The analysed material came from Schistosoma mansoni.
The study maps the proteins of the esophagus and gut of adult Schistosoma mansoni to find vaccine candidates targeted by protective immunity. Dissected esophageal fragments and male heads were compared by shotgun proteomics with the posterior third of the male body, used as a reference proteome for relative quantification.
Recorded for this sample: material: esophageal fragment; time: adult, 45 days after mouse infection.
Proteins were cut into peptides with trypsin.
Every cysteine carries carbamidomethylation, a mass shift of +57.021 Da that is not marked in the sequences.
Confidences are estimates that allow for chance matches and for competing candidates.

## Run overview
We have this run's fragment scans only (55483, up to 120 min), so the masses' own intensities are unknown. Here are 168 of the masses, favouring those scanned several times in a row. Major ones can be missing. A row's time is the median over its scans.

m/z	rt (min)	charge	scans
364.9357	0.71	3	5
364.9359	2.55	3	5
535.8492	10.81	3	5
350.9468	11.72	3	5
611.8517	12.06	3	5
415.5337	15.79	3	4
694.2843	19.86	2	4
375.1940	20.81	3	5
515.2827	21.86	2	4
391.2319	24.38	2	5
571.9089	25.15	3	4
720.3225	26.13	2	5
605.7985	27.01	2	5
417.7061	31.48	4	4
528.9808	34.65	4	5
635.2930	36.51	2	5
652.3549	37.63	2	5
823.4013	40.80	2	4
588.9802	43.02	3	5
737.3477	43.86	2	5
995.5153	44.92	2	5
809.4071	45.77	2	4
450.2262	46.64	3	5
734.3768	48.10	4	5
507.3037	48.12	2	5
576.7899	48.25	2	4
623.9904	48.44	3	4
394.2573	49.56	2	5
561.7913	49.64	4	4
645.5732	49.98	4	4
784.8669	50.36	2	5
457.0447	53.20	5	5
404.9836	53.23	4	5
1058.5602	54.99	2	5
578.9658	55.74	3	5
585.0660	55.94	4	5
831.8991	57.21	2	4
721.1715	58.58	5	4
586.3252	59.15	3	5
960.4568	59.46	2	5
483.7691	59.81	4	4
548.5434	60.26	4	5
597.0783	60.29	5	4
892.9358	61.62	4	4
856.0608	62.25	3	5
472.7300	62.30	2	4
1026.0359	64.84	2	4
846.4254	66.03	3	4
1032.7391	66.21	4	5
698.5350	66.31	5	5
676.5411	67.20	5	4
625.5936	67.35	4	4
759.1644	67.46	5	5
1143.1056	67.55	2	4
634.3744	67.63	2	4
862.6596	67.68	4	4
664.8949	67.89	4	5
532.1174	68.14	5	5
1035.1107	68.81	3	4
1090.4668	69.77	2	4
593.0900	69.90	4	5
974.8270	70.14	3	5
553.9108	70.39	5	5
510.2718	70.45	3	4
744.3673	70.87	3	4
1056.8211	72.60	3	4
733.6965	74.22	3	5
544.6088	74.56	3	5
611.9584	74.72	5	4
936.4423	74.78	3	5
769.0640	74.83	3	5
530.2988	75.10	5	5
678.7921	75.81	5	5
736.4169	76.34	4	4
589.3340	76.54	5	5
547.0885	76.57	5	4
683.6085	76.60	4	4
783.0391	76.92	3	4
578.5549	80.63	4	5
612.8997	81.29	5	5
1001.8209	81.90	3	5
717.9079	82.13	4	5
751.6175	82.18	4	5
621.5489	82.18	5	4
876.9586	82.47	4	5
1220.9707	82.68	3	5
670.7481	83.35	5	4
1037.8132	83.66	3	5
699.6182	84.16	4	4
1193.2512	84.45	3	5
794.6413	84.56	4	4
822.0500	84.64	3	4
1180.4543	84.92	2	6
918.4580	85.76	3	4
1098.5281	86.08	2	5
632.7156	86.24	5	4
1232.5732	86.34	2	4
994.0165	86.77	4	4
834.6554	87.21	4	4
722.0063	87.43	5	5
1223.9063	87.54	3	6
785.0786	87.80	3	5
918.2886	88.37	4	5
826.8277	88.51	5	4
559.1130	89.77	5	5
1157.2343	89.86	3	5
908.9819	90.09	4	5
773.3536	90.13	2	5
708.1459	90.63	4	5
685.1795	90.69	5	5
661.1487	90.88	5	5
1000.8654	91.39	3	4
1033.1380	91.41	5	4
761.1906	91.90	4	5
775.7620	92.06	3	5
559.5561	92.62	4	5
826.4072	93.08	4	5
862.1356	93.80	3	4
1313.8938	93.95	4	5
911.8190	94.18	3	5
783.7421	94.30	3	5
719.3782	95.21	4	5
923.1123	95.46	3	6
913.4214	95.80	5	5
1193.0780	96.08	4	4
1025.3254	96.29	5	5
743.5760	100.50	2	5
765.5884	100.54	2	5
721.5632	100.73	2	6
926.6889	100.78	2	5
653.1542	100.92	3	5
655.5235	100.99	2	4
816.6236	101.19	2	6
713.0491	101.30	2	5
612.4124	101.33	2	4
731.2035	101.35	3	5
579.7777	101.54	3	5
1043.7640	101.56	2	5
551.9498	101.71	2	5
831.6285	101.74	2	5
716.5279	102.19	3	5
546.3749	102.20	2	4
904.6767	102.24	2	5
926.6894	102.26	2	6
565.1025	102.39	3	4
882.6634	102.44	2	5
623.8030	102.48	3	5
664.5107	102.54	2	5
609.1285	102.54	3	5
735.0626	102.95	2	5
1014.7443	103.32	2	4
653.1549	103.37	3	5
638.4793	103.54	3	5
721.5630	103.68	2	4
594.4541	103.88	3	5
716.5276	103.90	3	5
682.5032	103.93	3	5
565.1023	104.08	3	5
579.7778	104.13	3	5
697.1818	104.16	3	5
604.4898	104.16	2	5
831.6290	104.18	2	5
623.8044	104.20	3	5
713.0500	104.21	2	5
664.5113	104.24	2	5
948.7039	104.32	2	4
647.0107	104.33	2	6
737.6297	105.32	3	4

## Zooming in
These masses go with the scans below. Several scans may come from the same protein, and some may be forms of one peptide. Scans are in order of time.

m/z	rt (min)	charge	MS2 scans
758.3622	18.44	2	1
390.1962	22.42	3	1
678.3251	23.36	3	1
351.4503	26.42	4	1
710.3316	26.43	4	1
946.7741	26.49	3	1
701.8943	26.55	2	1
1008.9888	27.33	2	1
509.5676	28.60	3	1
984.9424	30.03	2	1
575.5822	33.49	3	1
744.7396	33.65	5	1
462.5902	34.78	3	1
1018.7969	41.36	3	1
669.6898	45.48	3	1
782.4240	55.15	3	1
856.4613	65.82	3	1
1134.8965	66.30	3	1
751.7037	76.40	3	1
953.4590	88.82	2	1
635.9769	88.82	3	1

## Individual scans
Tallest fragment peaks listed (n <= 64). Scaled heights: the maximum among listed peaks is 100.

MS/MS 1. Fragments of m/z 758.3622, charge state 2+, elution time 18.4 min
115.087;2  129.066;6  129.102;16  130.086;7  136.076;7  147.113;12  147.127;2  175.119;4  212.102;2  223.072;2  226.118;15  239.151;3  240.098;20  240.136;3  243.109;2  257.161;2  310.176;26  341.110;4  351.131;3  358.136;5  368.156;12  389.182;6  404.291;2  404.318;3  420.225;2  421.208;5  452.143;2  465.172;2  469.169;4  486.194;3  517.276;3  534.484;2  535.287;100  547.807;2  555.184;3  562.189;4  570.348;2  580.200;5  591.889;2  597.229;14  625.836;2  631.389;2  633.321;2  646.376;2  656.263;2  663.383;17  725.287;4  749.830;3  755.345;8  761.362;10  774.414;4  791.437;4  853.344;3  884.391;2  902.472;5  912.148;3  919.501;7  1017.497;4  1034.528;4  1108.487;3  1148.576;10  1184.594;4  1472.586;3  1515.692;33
Fragment annotation: 147.113 y1 +K, 310.176 y2 +Y, 535.287 y4 +PQ, 663.383 y5 +K, 791.437 y6 +Q, 919.501 y7 +Q, 1034.528 y8 +D, 1148.576 y9 +N, 240.098 b2 +(-17.03)-QQ, 368.156 b3 +Q, 597.229 b5 +ND, 725.287 b6 +Q, 853.344 b7 +Q, 129.102 y1-H2O, 130.086 y1-NH3, 420.225 y3-H2O, 421.208 y3-NH3, 517.276 y4-H2O, 774.414 y6-NH3, 902.472 y7-NH3, 1017.497 y8-NH3, 223.072 b2-NH3, 351.131 b3-NH3, 465.172 b4-NH3, 580.200 b5-NH3, 212.102 a2, 226.118 PQ internal, 243.109 QN internal, 257.161 QK internal, 358.136 QND internal, 389.182 PQY internal, 486.194 QQND internal, 136.076 imm. Y
Peptide matches:
  (-17.03)-QQQNDQQKPQYK (prob. 99%)
From: DH domain-containing protein (A0A3Q0KQR6)

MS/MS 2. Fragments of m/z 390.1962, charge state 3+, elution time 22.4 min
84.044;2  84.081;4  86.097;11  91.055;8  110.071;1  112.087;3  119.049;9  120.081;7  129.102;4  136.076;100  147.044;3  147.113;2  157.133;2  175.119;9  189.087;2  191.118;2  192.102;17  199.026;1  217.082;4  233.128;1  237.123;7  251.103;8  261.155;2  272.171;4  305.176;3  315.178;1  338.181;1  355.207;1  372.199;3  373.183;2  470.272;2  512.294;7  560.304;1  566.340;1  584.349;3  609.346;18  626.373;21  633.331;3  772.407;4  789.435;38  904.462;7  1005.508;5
Fragment annotation: 175.119 y1 +R, 272.171 y2 +P, 626.373 y5 +PTR, 789.435 y6 +Y, 904.462 y7 +D, 1005.508 y8 +T, 512.294 y4-NH3, 609.346 y5-NH3, 305.176 y5-NH3²⁺, 772.407 y6-NH3, 237.123 a2, 189.087 TD-CO internal, 217.082 TD internal, 355.207 PTR internal, 112.087 imm. R-NH3, 136.076 imm. Y
Peptide matches:
  YTDYPTRPR (prob. 99%)
From: DH domain-containing protein (A0A3Q0KQR6)

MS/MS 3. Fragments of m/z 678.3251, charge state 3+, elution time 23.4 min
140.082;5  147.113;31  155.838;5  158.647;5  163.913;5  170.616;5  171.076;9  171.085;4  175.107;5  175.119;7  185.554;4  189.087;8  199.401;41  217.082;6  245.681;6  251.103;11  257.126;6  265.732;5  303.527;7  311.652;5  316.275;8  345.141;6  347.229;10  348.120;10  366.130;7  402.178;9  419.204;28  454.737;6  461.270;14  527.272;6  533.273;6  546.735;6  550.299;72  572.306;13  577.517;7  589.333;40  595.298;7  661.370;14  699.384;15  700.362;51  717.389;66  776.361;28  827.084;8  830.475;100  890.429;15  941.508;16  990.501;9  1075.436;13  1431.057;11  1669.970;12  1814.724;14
Fragment annotation: 147.113 y1 +K, 347.229 y3 +SL, 461.270 y4 +N, 589.333 y5 +Q, 717.389 y6 +Q, 830.475 y7 +L, 776.361 y13²⁺, 1075.436 b9, 572.306 y5-NH3, 699.384 y6-H2O, 700.362 y6-NH3, 941.508 y8-NH3, 171.076 TS-H2O internal, 189.087 TS internal, 217.082 SE internal, 257.126 QQ internal, 345.141 SEQ internal
Peptide matches:
  DKTHM(+15.99)ETSEQLQQNSLK (prob. 99%)
From: DH domain-containing protein (A0A3Q0KQR6)

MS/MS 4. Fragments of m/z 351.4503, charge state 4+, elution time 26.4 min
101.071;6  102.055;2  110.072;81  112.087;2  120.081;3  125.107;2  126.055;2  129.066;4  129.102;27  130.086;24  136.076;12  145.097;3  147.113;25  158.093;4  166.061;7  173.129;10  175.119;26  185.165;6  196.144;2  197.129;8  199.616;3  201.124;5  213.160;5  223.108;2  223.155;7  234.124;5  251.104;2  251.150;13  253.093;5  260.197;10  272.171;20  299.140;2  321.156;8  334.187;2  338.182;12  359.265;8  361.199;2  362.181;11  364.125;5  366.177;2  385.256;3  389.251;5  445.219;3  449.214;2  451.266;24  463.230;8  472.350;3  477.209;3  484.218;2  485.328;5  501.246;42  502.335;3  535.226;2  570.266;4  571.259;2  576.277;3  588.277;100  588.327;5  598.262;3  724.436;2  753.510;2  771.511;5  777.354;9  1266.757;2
Fragment annotation: 147.113 y1 +K, 260.197 y2 +I, 359.265 y3 +V, 472.350 y4 +I, 724.436 y6 +DH, 129.102 y1-H2O, 130.086 y1-NH3, 361.199 b3-H2O, 362.181 b3-NH3, 463.230 b4-NH3, 777.354 b7-NH3, 101.071 a1, 366.177 DHI internal, 110.072 imm. H
Peptide matches:
  QIHTAQDHIVIK (prob. 90%)
From: DH domain-containing protein (A0A3Q0KQR6)

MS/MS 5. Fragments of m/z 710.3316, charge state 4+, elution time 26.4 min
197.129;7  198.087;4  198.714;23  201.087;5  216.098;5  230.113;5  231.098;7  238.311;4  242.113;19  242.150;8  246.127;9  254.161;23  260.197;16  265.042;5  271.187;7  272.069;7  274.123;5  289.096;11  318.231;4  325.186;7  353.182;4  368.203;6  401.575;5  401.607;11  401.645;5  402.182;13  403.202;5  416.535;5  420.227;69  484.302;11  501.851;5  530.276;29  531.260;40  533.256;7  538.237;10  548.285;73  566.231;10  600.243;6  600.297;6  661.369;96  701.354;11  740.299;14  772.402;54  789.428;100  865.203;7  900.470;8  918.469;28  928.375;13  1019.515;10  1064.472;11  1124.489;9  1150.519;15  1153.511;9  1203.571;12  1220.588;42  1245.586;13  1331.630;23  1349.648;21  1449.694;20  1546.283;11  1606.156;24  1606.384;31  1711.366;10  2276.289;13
Fragment annotation: 260.197 y2 +IK, 420.227 y3 +C, 548.285 y4 +Q, 661.369 y5 +I, 789.428 y6 +Q, 918.469 y7 +E, 1019.515 y8 +T, 1220.588 y10 +SN, 1449.694 y12 +TQ, 928.375 b9, 1124.489 b11 +PV, 403.202 y3-NH3, 530.276 y4-H2O, 531.260 y4-NH3, 772.402 y6-NH3, 1203.571 y10-NH3, 1331.630 y11-NH3, 242.113 b3-H2O, 197.129 PV internal, 198.087 QS-H2O internal, 201.087 AE internal, 216.098 QS internal, 230.113 TQ internal, 231.098 TE internal, 242.150 QI internal, 246.127 CI-CO internal, 274.123 CI internal, 289.096 QC internal, 325.186 PVQ internal, 402.182 IQC internal
Peptide matches:
  TSAENNHSSPVQHTQSNTEQIQCIK (prob. 90%)
From: DH domain-containing protein (A0A3Q0KQR6)

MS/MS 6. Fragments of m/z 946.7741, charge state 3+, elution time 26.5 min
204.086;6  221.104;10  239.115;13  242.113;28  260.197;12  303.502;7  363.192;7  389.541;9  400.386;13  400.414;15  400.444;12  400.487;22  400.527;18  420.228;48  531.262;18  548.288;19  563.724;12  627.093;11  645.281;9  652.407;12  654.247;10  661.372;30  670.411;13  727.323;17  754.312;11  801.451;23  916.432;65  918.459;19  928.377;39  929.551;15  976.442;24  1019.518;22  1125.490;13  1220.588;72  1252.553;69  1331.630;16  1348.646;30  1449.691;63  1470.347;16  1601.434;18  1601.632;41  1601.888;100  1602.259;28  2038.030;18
The same neutral mass as scan 5, at another charge and at about the same time. Recurring here: scan 5's y2, y3, y4, y5, y7, y8, y10 and y12.
Fragment annotation: 260.197 y2 +IK, 420.228 y3 +C, 548.288 y4 +Q, 661.372 y5 +I, 918.459 y7 +EQ, 1019.518 y8 +T, 1220.588 y10 +SN, 1348.646 y11 +Q, 1449.691 y12 +T, 754.312 b7, 928.377 b9 +SS, 1252.553 b12 +PVQ, 531.262 y4-NH3, 1331.630 y11-NH3, 242.113 b3-H2O, 221.104 HT-H2O internal, 239.115 HT internal
Peptide matches:
  TSAENNHSSPVQHTQSNTEQIQCIK (prob. 99%)
From: DH domain-containing protein (A0A3Q0KQR6)

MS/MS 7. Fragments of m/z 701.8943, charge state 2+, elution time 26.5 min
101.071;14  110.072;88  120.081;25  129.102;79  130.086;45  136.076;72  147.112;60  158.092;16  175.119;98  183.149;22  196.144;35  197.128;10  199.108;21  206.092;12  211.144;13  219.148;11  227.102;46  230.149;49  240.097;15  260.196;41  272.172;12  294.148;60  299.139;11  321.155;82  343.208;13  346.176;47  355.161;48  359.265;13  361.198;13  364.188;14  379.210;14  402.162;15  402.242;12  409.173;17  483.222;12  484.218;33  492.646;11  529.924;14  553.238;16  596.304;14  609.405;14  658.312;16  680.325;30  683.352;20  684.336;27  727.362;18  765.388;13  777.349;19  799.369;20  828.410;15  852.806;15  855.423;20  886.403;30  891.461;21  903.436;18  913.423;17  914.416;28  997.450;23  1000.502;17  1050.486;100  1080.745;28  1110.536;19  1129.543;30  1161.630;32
Same neutral mass as scan 4, at another charge and at about the same time. Shared peaks include scan 4's y1, y2 and y3.
Fragment annotation: 147.112 y1 +K, 260.196 y2 +I, 359.265 y3 +V, 609.405 y5 +HI, 1161.630 y10, 379.210 b3 +QIH, 129.102 y1-H2O, 130.086 y1-NH3, 361.198 b3-H2O, 777.349 b7-NH3, 913.423 b8-H2O, 914.416 b8-NH3, 101.071 a1, 110.072 imm. H
Peptide matches:
  QIHTAQDHIVIK (prob. 99%)
From: DH domain-containing protein (A0A3Q0KQR6)
Likely interfering peptide: LPEQQQGTLDM(+15.99)K (2+), giving 211.144 b2, 294.148 y2, 409.173 y3, 596.304 b5, 680.325 y6, 1110.536 b10

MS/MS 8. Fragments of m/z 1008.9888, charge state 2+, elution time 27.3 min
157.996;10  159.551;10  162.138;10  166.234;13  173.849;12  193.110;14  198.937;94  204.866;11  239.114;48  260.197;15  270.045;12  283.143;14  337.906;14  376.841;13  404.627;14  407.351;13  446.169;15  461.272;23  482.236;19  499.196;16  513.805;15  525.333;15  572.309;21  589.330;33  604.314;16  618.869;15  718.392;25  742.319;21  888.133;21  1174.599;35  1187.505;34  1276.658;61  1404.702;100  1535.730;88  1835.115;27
Fragment annotation: 260.197 y2 +LK, 461.272 y4 +NS, 589.330 y5 +Q, 1174.599 y10, 1404.702 y12 +ET, 1535.730 y13 +M, 482.236 b4, 742.319 b6 +ME, 1187.505 b10, 572.309 y5-NH3, 239.114 TH internal, 499.196 THME internal
Peptide matches:
  DKTHMETSEQLQQNSLK (prob. 99%)
From: DH domain-containing protein (A0A3Q0KQR6)

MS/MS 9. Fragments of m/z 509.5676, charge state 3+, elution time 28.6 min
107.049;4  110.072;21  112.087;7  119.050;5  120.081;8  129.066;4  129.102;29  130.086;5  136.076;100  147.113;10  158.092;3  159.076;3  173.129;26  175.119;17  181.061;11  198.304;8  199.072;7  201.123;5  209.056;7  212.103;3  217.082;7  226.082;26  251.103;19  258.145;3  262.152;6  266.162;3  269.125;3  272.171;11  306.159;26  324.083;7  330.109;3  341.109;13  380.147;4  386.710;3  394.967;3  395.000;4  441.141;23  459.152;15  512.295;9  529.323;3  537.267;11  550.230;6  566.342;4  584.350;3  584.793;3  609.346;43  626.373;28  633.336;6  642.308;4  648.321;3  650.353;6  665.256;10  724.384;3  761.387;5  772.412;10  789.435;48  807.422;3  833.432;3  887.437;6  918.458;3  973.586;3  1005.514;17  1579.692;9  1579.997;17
Compared with scan 2, the neutral mass is about 358.11 Da heavier. The peaks in common include scan 2's y1, y2, y5, y6 and y8.
Fragment annotation: 175.119 y1 +R, 272.171 y2 +P, 529.323 y4 +TR, 626.373 y5 +P, 789.435 y6 +Y, 1005.514 y8 +TD, 584.793 y9²⁺ +Y, 642.308 y10²⁺ +D, 158.092 y1-NH3, 512.295 y4-NH3, 609.346 y5-NH3, 772.412 y6-NH3, 386.710 y6-NH3²⁺, 887.437 y7-NH3, 226.082 b2-H2O, 341.109 b3-H2O, 199.072 TD-H2O internal, 217.082 TD internal, 380.147 DYT internal, 112.087 imm. R-NH3, 136.076 imm. Y
Peptide matches:
  ENDYTDYPTRPR (prob. 99%)
From: a variant or close relative of DH domain-containing protein (A0A3Q0KQR6)

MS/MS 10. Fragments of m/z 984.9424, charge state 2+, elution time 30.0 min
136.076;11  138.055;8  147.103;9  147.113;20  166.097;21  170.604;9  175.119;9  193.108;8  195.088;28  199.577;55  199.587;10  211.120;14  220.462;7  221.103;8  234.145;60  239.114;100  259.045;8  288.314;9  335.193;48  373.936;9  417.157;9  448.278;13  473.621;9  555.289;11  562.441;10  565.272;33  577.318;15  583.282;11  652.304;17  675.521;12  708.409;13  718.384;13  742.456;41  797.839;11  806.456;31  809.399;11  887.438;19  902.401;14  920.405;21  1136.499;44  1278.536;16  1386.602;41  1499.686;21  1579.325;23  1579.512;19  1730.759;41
Fragment annotation: 147.113 y1 +K, 234.145 y2 +S, 335.193 y3 +T, 448.278 y4 +L, 577.318 y5 +E, 1136.499 y11, 1386.602 y13 +SY, 1499.686 y14 +L, 1730.759 y17 +SGS, 239.114 b2 +HT, 583.282 b6, 920.405 b9 +SYS, 221.103 b2-H2O, 565.272 b6-H2O, 652.304 b7-H2O, 902.401 b9-H2O, 211.120 a2, 555.289 a6, 136.076 imm. Y
Peptide matches:
  HTSGSLSYSGGENDELTSK (prob. 99%)
From: DH domain-containing protein (A0A3Q0KQR6)

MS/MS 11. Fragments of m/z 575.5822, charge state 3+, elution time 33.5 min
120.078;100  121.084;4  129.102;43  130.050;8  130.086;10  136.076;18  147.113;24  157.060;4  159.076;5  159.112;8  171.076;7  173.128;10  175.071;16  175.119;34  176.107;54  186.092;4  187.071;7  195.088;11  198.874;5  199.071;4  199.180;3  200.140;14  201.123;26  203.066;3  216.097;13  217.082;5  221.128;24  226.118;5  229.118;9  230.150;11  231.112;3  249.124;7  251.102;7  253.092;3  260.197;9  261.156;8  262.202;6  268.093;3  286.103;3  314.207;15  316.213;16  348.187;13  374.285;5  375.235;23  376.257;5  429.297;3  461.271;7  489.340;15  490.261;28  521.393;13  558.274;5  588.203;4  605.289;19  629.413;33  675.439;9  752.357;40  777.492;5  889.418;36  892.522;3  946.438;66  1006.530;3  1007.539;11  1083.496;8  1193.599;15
Fragment annotation: 175.119 y1 +R, 375.235 y3 +TV, 490.261 y4 +D, 605.289 y5 +D, 752.357 y6 +F, 889.418 y7 +H, 946.438 y8 +G, 1083.496 y9 +H, 249.124 b2 +FT, 231.112 b2-H2O, 221.128 a2, 136.076 imm. Y
Peptide matches:
  FTDYDHGHFDDTVR (prob. 99%)
From: DH domain-containing protein (A0A3Q0KQR6)

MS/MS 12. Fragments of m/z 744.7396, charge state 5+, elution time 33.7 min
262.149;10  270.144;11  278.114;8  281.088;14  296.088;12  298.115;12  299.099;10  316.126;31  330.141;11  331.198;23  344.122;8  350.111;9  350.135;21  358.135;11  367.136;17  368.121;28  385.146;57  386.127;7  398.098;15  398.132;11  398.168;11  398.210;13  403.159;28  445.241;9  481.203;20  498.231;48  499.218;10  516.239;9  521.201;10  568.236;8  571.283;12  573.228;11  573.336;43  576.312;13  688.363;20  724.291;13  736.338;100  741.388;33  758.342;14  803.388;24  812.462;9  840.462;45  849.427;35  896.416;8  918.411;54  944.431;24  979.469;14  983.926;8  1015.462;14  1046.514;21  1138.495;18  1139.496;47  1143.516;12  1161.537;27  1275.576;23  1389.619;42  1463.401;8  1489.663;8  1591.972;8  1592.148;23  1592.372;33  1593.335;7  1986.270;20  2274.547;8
Fragment annotation: 331.198 y3 +SPK, 445.241 y4 +N, 573.336 y5 +K, 688.363 y6 +D, 803.388 y7 +D, 918.411 y8 +D, 1046.514 y9 +K, 1161.537 y10 +D, 1275.576 y11 +N, 1389.619 y12 +N, 316.126 b3 +NNS, 403.159 b4 +S, 516.239 b5 +I, 758.342 b7 +NQ, 1143.516 y10-H2O, 736.338 y13-NH3²⁺, 298.115 b3-H2O, 299.099 b3-NH3, 385.146 b4-H2O, 386.127 b4-NH3, 498.231 b5-H2O, 499.218 b5-NH3, 278.114 NY internal, 330.141 NQS internal, 344.122 NND internal, 358.135 NEN internal, 521.201 NENY internal
Peptide matches:
  NNSSINQSNENYITAHEESVVNNDKDDDKNSPK (prob. 90%)
From: DH domain-containing protein (A0A3Q0KQR6)

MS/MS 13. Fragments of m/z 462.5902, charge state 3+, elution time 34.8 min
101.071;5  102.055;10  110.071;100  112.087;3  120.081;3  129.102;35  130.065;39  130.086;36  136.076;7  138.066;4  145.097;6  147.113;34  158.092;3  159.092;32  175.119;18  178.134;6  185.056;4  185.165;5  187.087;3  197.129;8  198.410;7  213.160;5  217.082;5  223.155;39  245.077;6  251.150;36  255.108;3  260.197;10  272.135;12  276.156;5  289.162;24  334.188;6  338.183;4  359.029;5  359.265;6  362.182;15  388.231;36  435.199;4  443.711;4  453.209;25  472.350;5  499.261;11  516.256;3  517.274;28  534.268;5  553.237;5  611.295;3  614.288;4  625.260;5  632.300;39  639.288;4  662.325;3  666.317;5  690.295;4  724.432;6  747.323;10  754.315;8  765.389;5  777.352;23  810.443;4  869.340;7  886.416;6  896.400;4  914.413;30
Compared with scan 4, the neutral mass is about 17.02 Da lighter. The peaks in common include that scan's y1, y2, y3, y4 and y6.
Fragment annotation: 147.113 y1 +K, 260.197 y2 +I, 359.265 y3 +V, 472.350 y4 +I, 724.432 y6 +DH, 362.182 b3 +(-17.03)-QIH, 534.268 b5 +TA, 662.325 b6 +Q, 777.352 b7 +D, 914.413 b8 +H, 129.102 y1-H2O, 130.086 y1-NH3, 516.256 b5-H2O, 896.400 b8-H2O, 197.129 a2, 334.188 a3, 886.416 a8, 101.071 imm. Q, 110.071 imm. H
Peptide matches:
  (-17.03)-QIHTAQDHIVIK (prob. 99%)
From: DH domain-containing protein (A0A3Q0KQR6)
Likely interfering peptide: HISDWDDEVNR (3+), giving 175.119 y1, 251.150 b2, 289.162 y2, 338.183 b3, 388.231 y3, 453.209 b4, 517.274 y4, 632.300 y5, 639.288 b5, 747.323 y6, 754.315 b6, 869.340 b7

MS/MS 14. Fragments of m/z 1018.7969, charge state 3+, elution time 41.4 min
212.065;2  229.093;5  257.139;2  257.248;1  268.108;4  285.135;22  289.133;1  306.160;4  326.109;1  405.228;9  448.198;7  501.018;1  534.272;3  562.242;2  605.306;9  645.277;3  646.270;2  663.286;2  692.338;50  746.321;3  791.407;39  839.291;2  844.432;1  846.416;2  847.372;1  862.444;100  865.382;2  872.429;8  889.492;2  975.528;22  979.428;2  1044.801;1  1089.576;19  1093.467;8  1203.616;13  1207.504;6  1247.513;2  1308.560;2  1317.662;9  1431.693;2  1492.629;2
Fragment annotation: 306.160 y2 +MR, 405.228 y3 +V, 534.272 y4 +E, 605.306 y5 +A, 692.338 y6 +S, 791.407 y7 +V, 862.444 y8 +A, 975.528 y9 +I, 1089.576 y10 +N, 1203.616 y11 +N, 1317.662 y12 +N, 1431.693 y13 +N, 285.135 b2 +FH, 448.198 b3 +Y, 562.242 b4 +N, 663.286 b5 +T, 865.382 b7 +TT, 979.428 b8 +N, 1093.467 b9 +N, 1207.504 b10 +N, 1308.560 b11 +T, 289.133 y2-NH3, 844.432 y8-H2O, 645.277 b5-H2O, 746.321 b6-H2O, 847.372 b7-H2O, 257.139 a2, 229.093 NN internal
Peptide matches:
  FHYNTTTNNNTSNNNNNNIAVSAEVMR (prob. 99%)
From: DH domain-containing protein (A0A3Q0KQR6)

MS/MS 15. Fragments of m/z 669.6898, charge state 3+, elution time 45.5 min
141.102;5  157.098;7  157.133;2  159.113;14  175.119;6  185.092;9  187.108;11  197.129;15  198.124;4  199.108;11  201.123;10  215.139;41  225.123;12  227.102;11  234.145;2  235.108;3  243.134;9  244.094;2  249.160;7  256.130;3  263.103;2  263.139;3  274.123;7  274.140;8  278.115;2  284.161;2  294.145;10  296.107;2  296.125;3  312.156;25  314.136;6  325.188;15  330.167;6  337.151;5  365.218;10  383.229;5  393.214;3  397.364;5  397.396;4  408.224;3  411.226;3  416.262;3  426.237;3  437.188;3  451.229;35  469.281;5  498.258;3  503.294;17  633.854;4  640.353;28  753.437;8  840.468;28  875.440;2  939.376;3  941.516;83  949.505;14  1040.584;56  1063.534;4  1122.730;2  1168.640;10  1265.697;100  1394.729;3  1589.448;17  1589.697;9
Fragment annotation: 175.119 y1 +R, 416.262 y3 +LQ, 503.294 y4 +S, 640.353 y5 +H, 753.437 y6 +L, 840.468 y7 +S, 941.516 y8 +T, 1040.584 y9 +V, 1168.640 y10 +Q, 1265.697 y11 +P, 1394.729 y12 +E, 243.134 b2 +EL, 330.167 b3 +S, 225.123 b2-H2O, 312.156 b3-H2O, 411.226 b4-H2O, 498.258 b5-H2O, 215.139 a2, 157.098 SP-CO internal, 159.113 SV-CO internal, 185.092 SP internal, 187.108 SV internal, 199.108 PE-CO internal, 201.123 LS internal, 227.102 PE internal, 256.130 SVS-H2O internal, 274.140 SVS internal, 284.161 VSP internal, 296.125 SPE-H2O internal, 314.136 SPE internal, 325.188 PQV internal, 426.237 PQVT internal
Peptide matches:
  ELSVSPEPQVTSLHSLQR (prob. 99%)
From: DH domain-containing protein (A0A3Q0KQR6)

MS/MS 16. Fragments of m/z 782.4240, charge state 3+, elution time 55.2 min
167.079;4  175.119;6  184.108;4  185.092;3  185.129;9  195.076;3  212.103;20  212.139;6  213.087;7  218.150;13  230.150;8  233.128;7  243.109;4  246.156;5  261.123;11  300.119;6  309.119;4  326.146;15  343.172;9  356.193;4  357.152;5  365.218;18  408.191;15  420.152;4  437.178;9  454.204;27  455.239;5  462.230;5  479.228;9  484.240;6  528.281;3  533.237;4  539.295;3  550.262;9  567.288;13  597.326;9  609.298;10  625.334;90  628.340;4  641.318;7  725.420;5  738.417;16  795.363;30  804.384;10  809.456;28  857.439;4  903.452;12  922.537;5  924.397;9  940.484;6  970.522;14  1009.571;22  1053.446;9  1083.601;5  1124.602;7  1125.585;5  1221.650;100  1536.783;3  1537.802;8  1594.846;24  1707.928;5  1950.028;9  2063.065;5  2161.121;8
Fragment annotation: 218.150 y2 +AK, 365.218 y3 +F, 528.281 y4 +Y, 625.334 y5 +P, 738.417 y6 +L, 809.456 y7 +A, 922.537 y8 +L, 1009.571 y9 +S, 1594.846 y15, 1707.928 y16 +I, 1950.028 y18 +NQ, 2161.121 y20 +PN, 185.129 b2 +LA, 1124.602 b11, 1221.650 b12 +P, 184.108 PN-CO internal, 185.092 PD-CO internal, 212.103 PN internal, 212.139 TK-H2O internal, 213.087 PD internal, 230.150 TK internal, 233.128 PY-CO internal, 243.109 NQ internal, 261.123 PY internal, 300.119 PDS internal, 326.146 PNN internal, 356.193 NQI internal, 357.152 NNQ internal, 408.191 PYF internal, 454.204 PNNQ internal, 479.228 PYFA internal, 484.240 PDSLA internal, 567.288 PNNQI internal, 597.326 PDSLAL internal
Peptide matches:
  LAPNNQIGSTKPDSLALPYFAK (prob. 99%)
From: DH domain-containing protein (A0A3Q0KQR6)
Likely interfering peptide: AFVHWYVGEGM(+15.99)EEGEFSEAR (3+), giving 175.119 y1, 246.156 y2, 455.239 b4, 462.230 y4, 609.298 y5, 641.318 b5, 795.363 y7, 804.384 b6, 903.452 b7, 924.397 y8, 1053.446 y9

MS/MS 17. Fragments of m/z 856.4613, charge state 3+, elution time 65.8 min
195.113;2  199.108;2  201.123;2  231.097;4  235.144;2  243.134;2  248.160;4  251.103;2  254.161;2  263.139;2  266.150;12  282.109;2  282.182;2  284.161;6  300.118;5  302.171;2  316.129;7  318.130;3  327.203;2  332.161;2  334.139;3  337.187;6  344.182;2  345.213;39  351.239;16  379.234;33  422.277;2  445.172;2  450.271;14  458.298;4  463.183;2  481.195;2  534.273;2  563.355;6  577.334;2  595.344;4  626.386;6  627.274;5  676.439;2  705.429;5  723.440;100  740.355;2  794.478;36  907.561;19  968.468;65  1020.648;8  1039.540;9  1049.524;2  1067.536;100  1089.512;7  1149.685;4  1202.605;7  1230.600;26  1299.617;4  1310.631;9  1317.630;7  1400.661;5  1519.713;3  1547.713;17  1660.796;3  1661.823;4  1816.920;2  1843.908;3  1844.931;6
Fragment annotation: 248.160 y2 +TK, 345.213 y3 +P, 458.298 y4 +I, 626.386 y6 +PA, 723.440 y7 +P, 794.478 y8 +A, 907.561 y9 +I, 1020.648 y10 +L, 1149.685 y11 +E, 254.161 b2 +RP, 627.274 b5 +EED, 740.355 b6 +L, 968.468 b8 +DI, 1067.536 b9 +V, 534.273 b9²⁺, 1230.600 b10 +Y, 1317.630 b11 +S, 1547.713 b13 +TE, 1660.796 b14 +L, 1844.931 b16 +IA, 327.203 y3-H2O, 705.429 y7-H2O, 1049.524 b9-H2O, 1299.617 b11-H2O, 1400.661 b12-H2O, 1039.540 a9, 1202.605 a10, 195.113 PP internal, 199.108 PT internal, 231.097 TE internal, 235.144 VY-CO internal, 243.134 EL internal, 251.103 YS internal, 263.139 VY internal, 266.150 APP internal, 282.182 IAP internal, 300.118 STE-H2O internal, 318.130 STE internal, 337.187 APPA internal, 344.182 TEL internal, 379.234 IAPP internal, 481.195 YSTE internal, 577.334 PPAIPT internal
Peptide matches:
  RPEEDLDIVYSTELIAPPAIPTK (prob. 99%)
From: DH domain-containing protein (A0A3Q0KQR6)

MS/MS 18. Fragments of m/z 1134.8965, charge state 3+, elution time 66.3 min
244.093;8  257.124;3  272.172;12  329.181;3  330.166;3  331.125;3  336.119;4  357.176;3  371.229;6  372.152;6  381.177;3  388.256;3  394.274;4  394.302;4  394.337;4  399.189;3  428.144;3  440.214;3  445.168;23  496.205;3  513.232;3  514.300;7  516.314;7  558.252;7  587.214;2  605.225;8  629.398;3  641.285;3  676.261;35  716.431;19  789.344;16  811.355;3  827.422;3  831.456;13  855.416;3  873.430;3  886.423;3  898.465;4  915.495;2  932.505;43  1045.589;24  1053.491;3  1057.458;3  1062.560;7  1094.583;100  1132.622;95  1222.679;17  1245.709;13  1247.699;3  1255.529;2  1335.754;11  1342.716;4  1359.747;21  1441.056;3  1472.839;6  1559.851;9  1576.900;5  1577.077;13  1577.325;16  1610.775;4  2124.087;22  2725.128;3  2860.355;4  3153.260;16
Fragment annotation: 388.256 y3 +QLK, 516.314 y4 +Q, 629.398 y5 +L, 716.431 y6 +S, 831.456 y7 +D, 932.505 y8 +T, 1045.589 y9 +I, 1132.622 y10 +S, 1245.709 y11 +I, 1359.747 y12 +N, 1472.839 y13 +L, 1559.851 y14 +S, 445.168 b4, 558.252 b5 +I, 1057.458 b9, 371.229 y3-NH3, 1342.716 y12-NH3, 428.144 b4-NH3, 1255.529 b11-NH3, 244.093 NE internal, 257.124 QQ internal, 329.181 SQL internal, 330.166 ITD internal, 331.125 SNE internal, 357.176 NEI internal, 372.152 QEN internal
Peptide matches:
  NSNEIQENQSQLSNEQSLNISITDSLQQLK (prob. 99%)
From: DH domain-containing protein (A0A3Q0KQR6)

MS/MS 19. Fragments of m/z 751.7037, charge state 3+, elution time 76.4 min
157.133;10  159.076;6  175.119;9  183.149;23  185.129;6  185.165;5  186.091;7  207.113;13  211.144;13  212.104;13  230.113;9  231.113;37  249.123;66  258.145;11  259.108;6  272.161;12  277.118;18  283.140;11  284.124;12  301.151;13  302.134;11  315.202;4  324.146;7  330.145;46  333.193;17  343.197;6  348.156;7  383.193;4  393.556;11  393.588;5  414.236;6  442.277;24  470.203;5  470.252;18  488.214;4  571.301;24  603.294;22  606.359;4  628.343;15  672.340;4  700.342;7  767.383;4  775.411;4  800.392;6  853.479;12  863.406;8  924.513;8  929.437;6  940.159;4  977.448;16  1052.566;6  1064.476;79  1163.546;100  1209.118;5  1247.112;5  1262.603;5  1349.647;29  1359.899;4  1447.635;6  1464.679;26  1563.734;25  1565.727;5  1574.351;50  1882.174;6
Fragment annotation: 333.193 y2 +WK, 470.252 y3 +H, 571.301 y4 +T, 700.342 y5 +E, 863.406 y6 +Y, 977.448 y7 +N, 1064.476 y8 +S, 1163.546 y9 +V, 1262.603 y10 +V, 1349.647 y11 +S, 1464.679 y12 +D, 1563.734 y13 +V, 277.118 b2 +EF, 348.156 b3 +A, 1447.635 y12-NH3, 259.108 b2-H2O, 330.145 b3-H2O, 488.214 b5-H2O, 672.340 b7-H2O, 249.123 a2, 157.133 AI-CO internal, 159.076 AS internal, 185.129 AI internal, 212.104 AAS-H2O internal, 230.113 AAS internal, 272.161 SAI internal, 283.140 VSN-H2O internal, 284.124 VDS-H2O internal, 301.151 VSN internal, 302.134 VDS internal, 324.146 HW internal, 343.197 ASAI internal
Peptide matches:
  EFAASAIVDSVVSNYETHWK (prob. 90%)
From: DH domain-containing protein (A0A3Q0KQR6)

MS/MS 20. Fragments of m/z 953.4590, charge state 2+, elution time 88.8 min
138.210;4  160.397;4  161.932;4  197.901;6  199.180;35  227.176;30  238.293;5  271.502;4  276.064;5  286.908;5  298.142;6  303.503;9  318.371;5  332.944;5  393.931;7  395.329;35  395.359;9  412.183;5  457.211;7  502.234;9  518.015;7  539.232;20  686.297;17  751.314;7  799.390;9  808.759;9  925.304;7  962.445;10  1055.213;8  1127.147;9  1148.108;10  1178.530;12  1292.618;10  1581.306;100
Fragment annotation: 539.232 y4, 686.297 y5 +F, 799.390 y6 +L, 962.445 y7 +Y, 1178.530 y9 +SE, 227.176 b2 +LL, 199.180 a2, 502.234 LIDC internal
Peptide matches:
  LLIDCLSEYLFTCMK (prob. 90%)
From: DH domain-containing protein (A0A3Q0KQR6)

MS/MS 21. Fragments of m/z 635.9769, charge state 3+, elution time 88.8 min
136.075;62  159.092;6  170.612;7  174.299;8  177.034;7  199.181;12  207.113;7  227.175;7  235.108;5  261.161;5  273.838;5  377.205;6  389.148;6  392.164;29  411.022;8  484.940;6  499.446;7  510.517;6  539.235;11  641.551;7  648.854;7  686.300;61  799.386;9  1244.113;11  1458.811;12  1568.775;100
The same neutral mass as scan 20, at another charge and at about the same time. Shared peaks include that scan's b2, y4, y5 and y6.
Fragment annotation: 539.235 y4, 686.300 y5 +F, 799.386 y6 +L, 227.175 b2 +LL, 199.181 a2, 389.148 IDC internal, 136.075 imm. Y
Peptide matches:
  LLIDCLSEYLFTCMK (prob. 90%)
From: DH domain-containing protein (A0A3Q0KQR6)

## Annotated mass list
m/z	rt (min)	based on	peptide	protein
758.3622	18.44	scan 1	(-17.03)-QQQNDQQKPQYK	DH domain-containing protein (A0A3Q0KQR6)
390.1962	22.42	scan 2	YTDYPTRPR	DH domain-containing protein (A0A3Q0KQR6)
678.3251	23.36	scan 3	DKTHM(+15.99)ETSEQLQQNSLK	DH domain-containing protein (A0A3Q0KQR6)
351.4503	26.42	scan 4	QIHTAQDHIVIK	DH domain-containing protein (A0A3Q0KQR6)
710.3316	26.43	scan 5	TSAENNHSSPVQHTQSNTEQIQCIK	DH domain-containing protein (A0A3Q0KQR6)
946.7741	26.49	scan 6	TSAENNHSSPVQHTQSNTEQIQCIK	DH domain-containing protein (A0A3Q0KQR6)
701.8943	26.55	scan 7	QIHTAQDHIVIK	DH domain-containing protein (A0A3Q0KQR6)
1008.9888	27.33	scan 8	DKTHMETSEQLQQNSLK	DH domain-containing protein (A0A3Q0KQR6)
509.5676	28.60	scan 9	ENDYTDYPTRPR	a variant or close relative of DH domain-containing protein (A0A3Q0KQR6)
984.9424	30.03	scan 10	HTSGSLSYSGGENDELTSK	DH domain-containing protein (A0A3Q0KQR6)
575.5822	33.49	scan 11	FTDYDHGHFDDTVR	DH domain-containing protein (A0A3Q0KQR6)
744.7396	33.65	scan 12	NNSSINQSNENYITAHEESVVNNDKDDDKNSPK	DH domain-containing protein (A0A3Q0KQR6)
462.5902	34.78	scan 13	(-17.03)-QIHTAQDHIVIK	DH domain-containing protein (A0A3Q0KQR6)
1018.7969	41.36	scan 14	FHYNTTTNNNTSNNNNNNIAVSAEVMR	DH domain-containing protein (A0A3Q0KQR6)
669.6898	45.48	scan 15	ELSVSPEPQVTSLHSLQR	DH domain-containing protein (A0A3Q0KQR6)
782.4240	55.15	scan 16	LAPNNQIGSTKPDSLALPYFAK	DH domain-containing protein (A0A3Q0KQR6)
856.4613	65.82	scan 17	RPEEDLDIVYSTELIAPPAIPTK	DH domain-containing protein (A0A3Q0KQR6)
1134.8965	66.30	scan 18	NSNEIQENQSQLSNEQSLNISITDSLQQLK	DH domain-containing protein (A0A3Q0KQR6)
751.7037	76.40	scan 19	EFAASAIVDSVVSNYETHWK	DH domain-containing protein (A0A3Q0KQR6)
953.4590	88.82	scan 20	LLIDCLSEYLFTCMK	DH domain-containing protein (A0A3Q0KQR6)
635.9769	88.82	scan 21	LLIDCLSEYLFTCMK	DH domain-containing protein (A0A3Q0KQR6)

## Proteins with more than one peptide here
- Scans 1, 2, 3, 4, 5, 6, 7, 8, 9, 10, 11, 12, 13, 14, 15, 16, 17, 18, 19, 20 and 21: 16 peptides of DH domain-containing protein (A0A3Q0KQR6) or of its close relatives.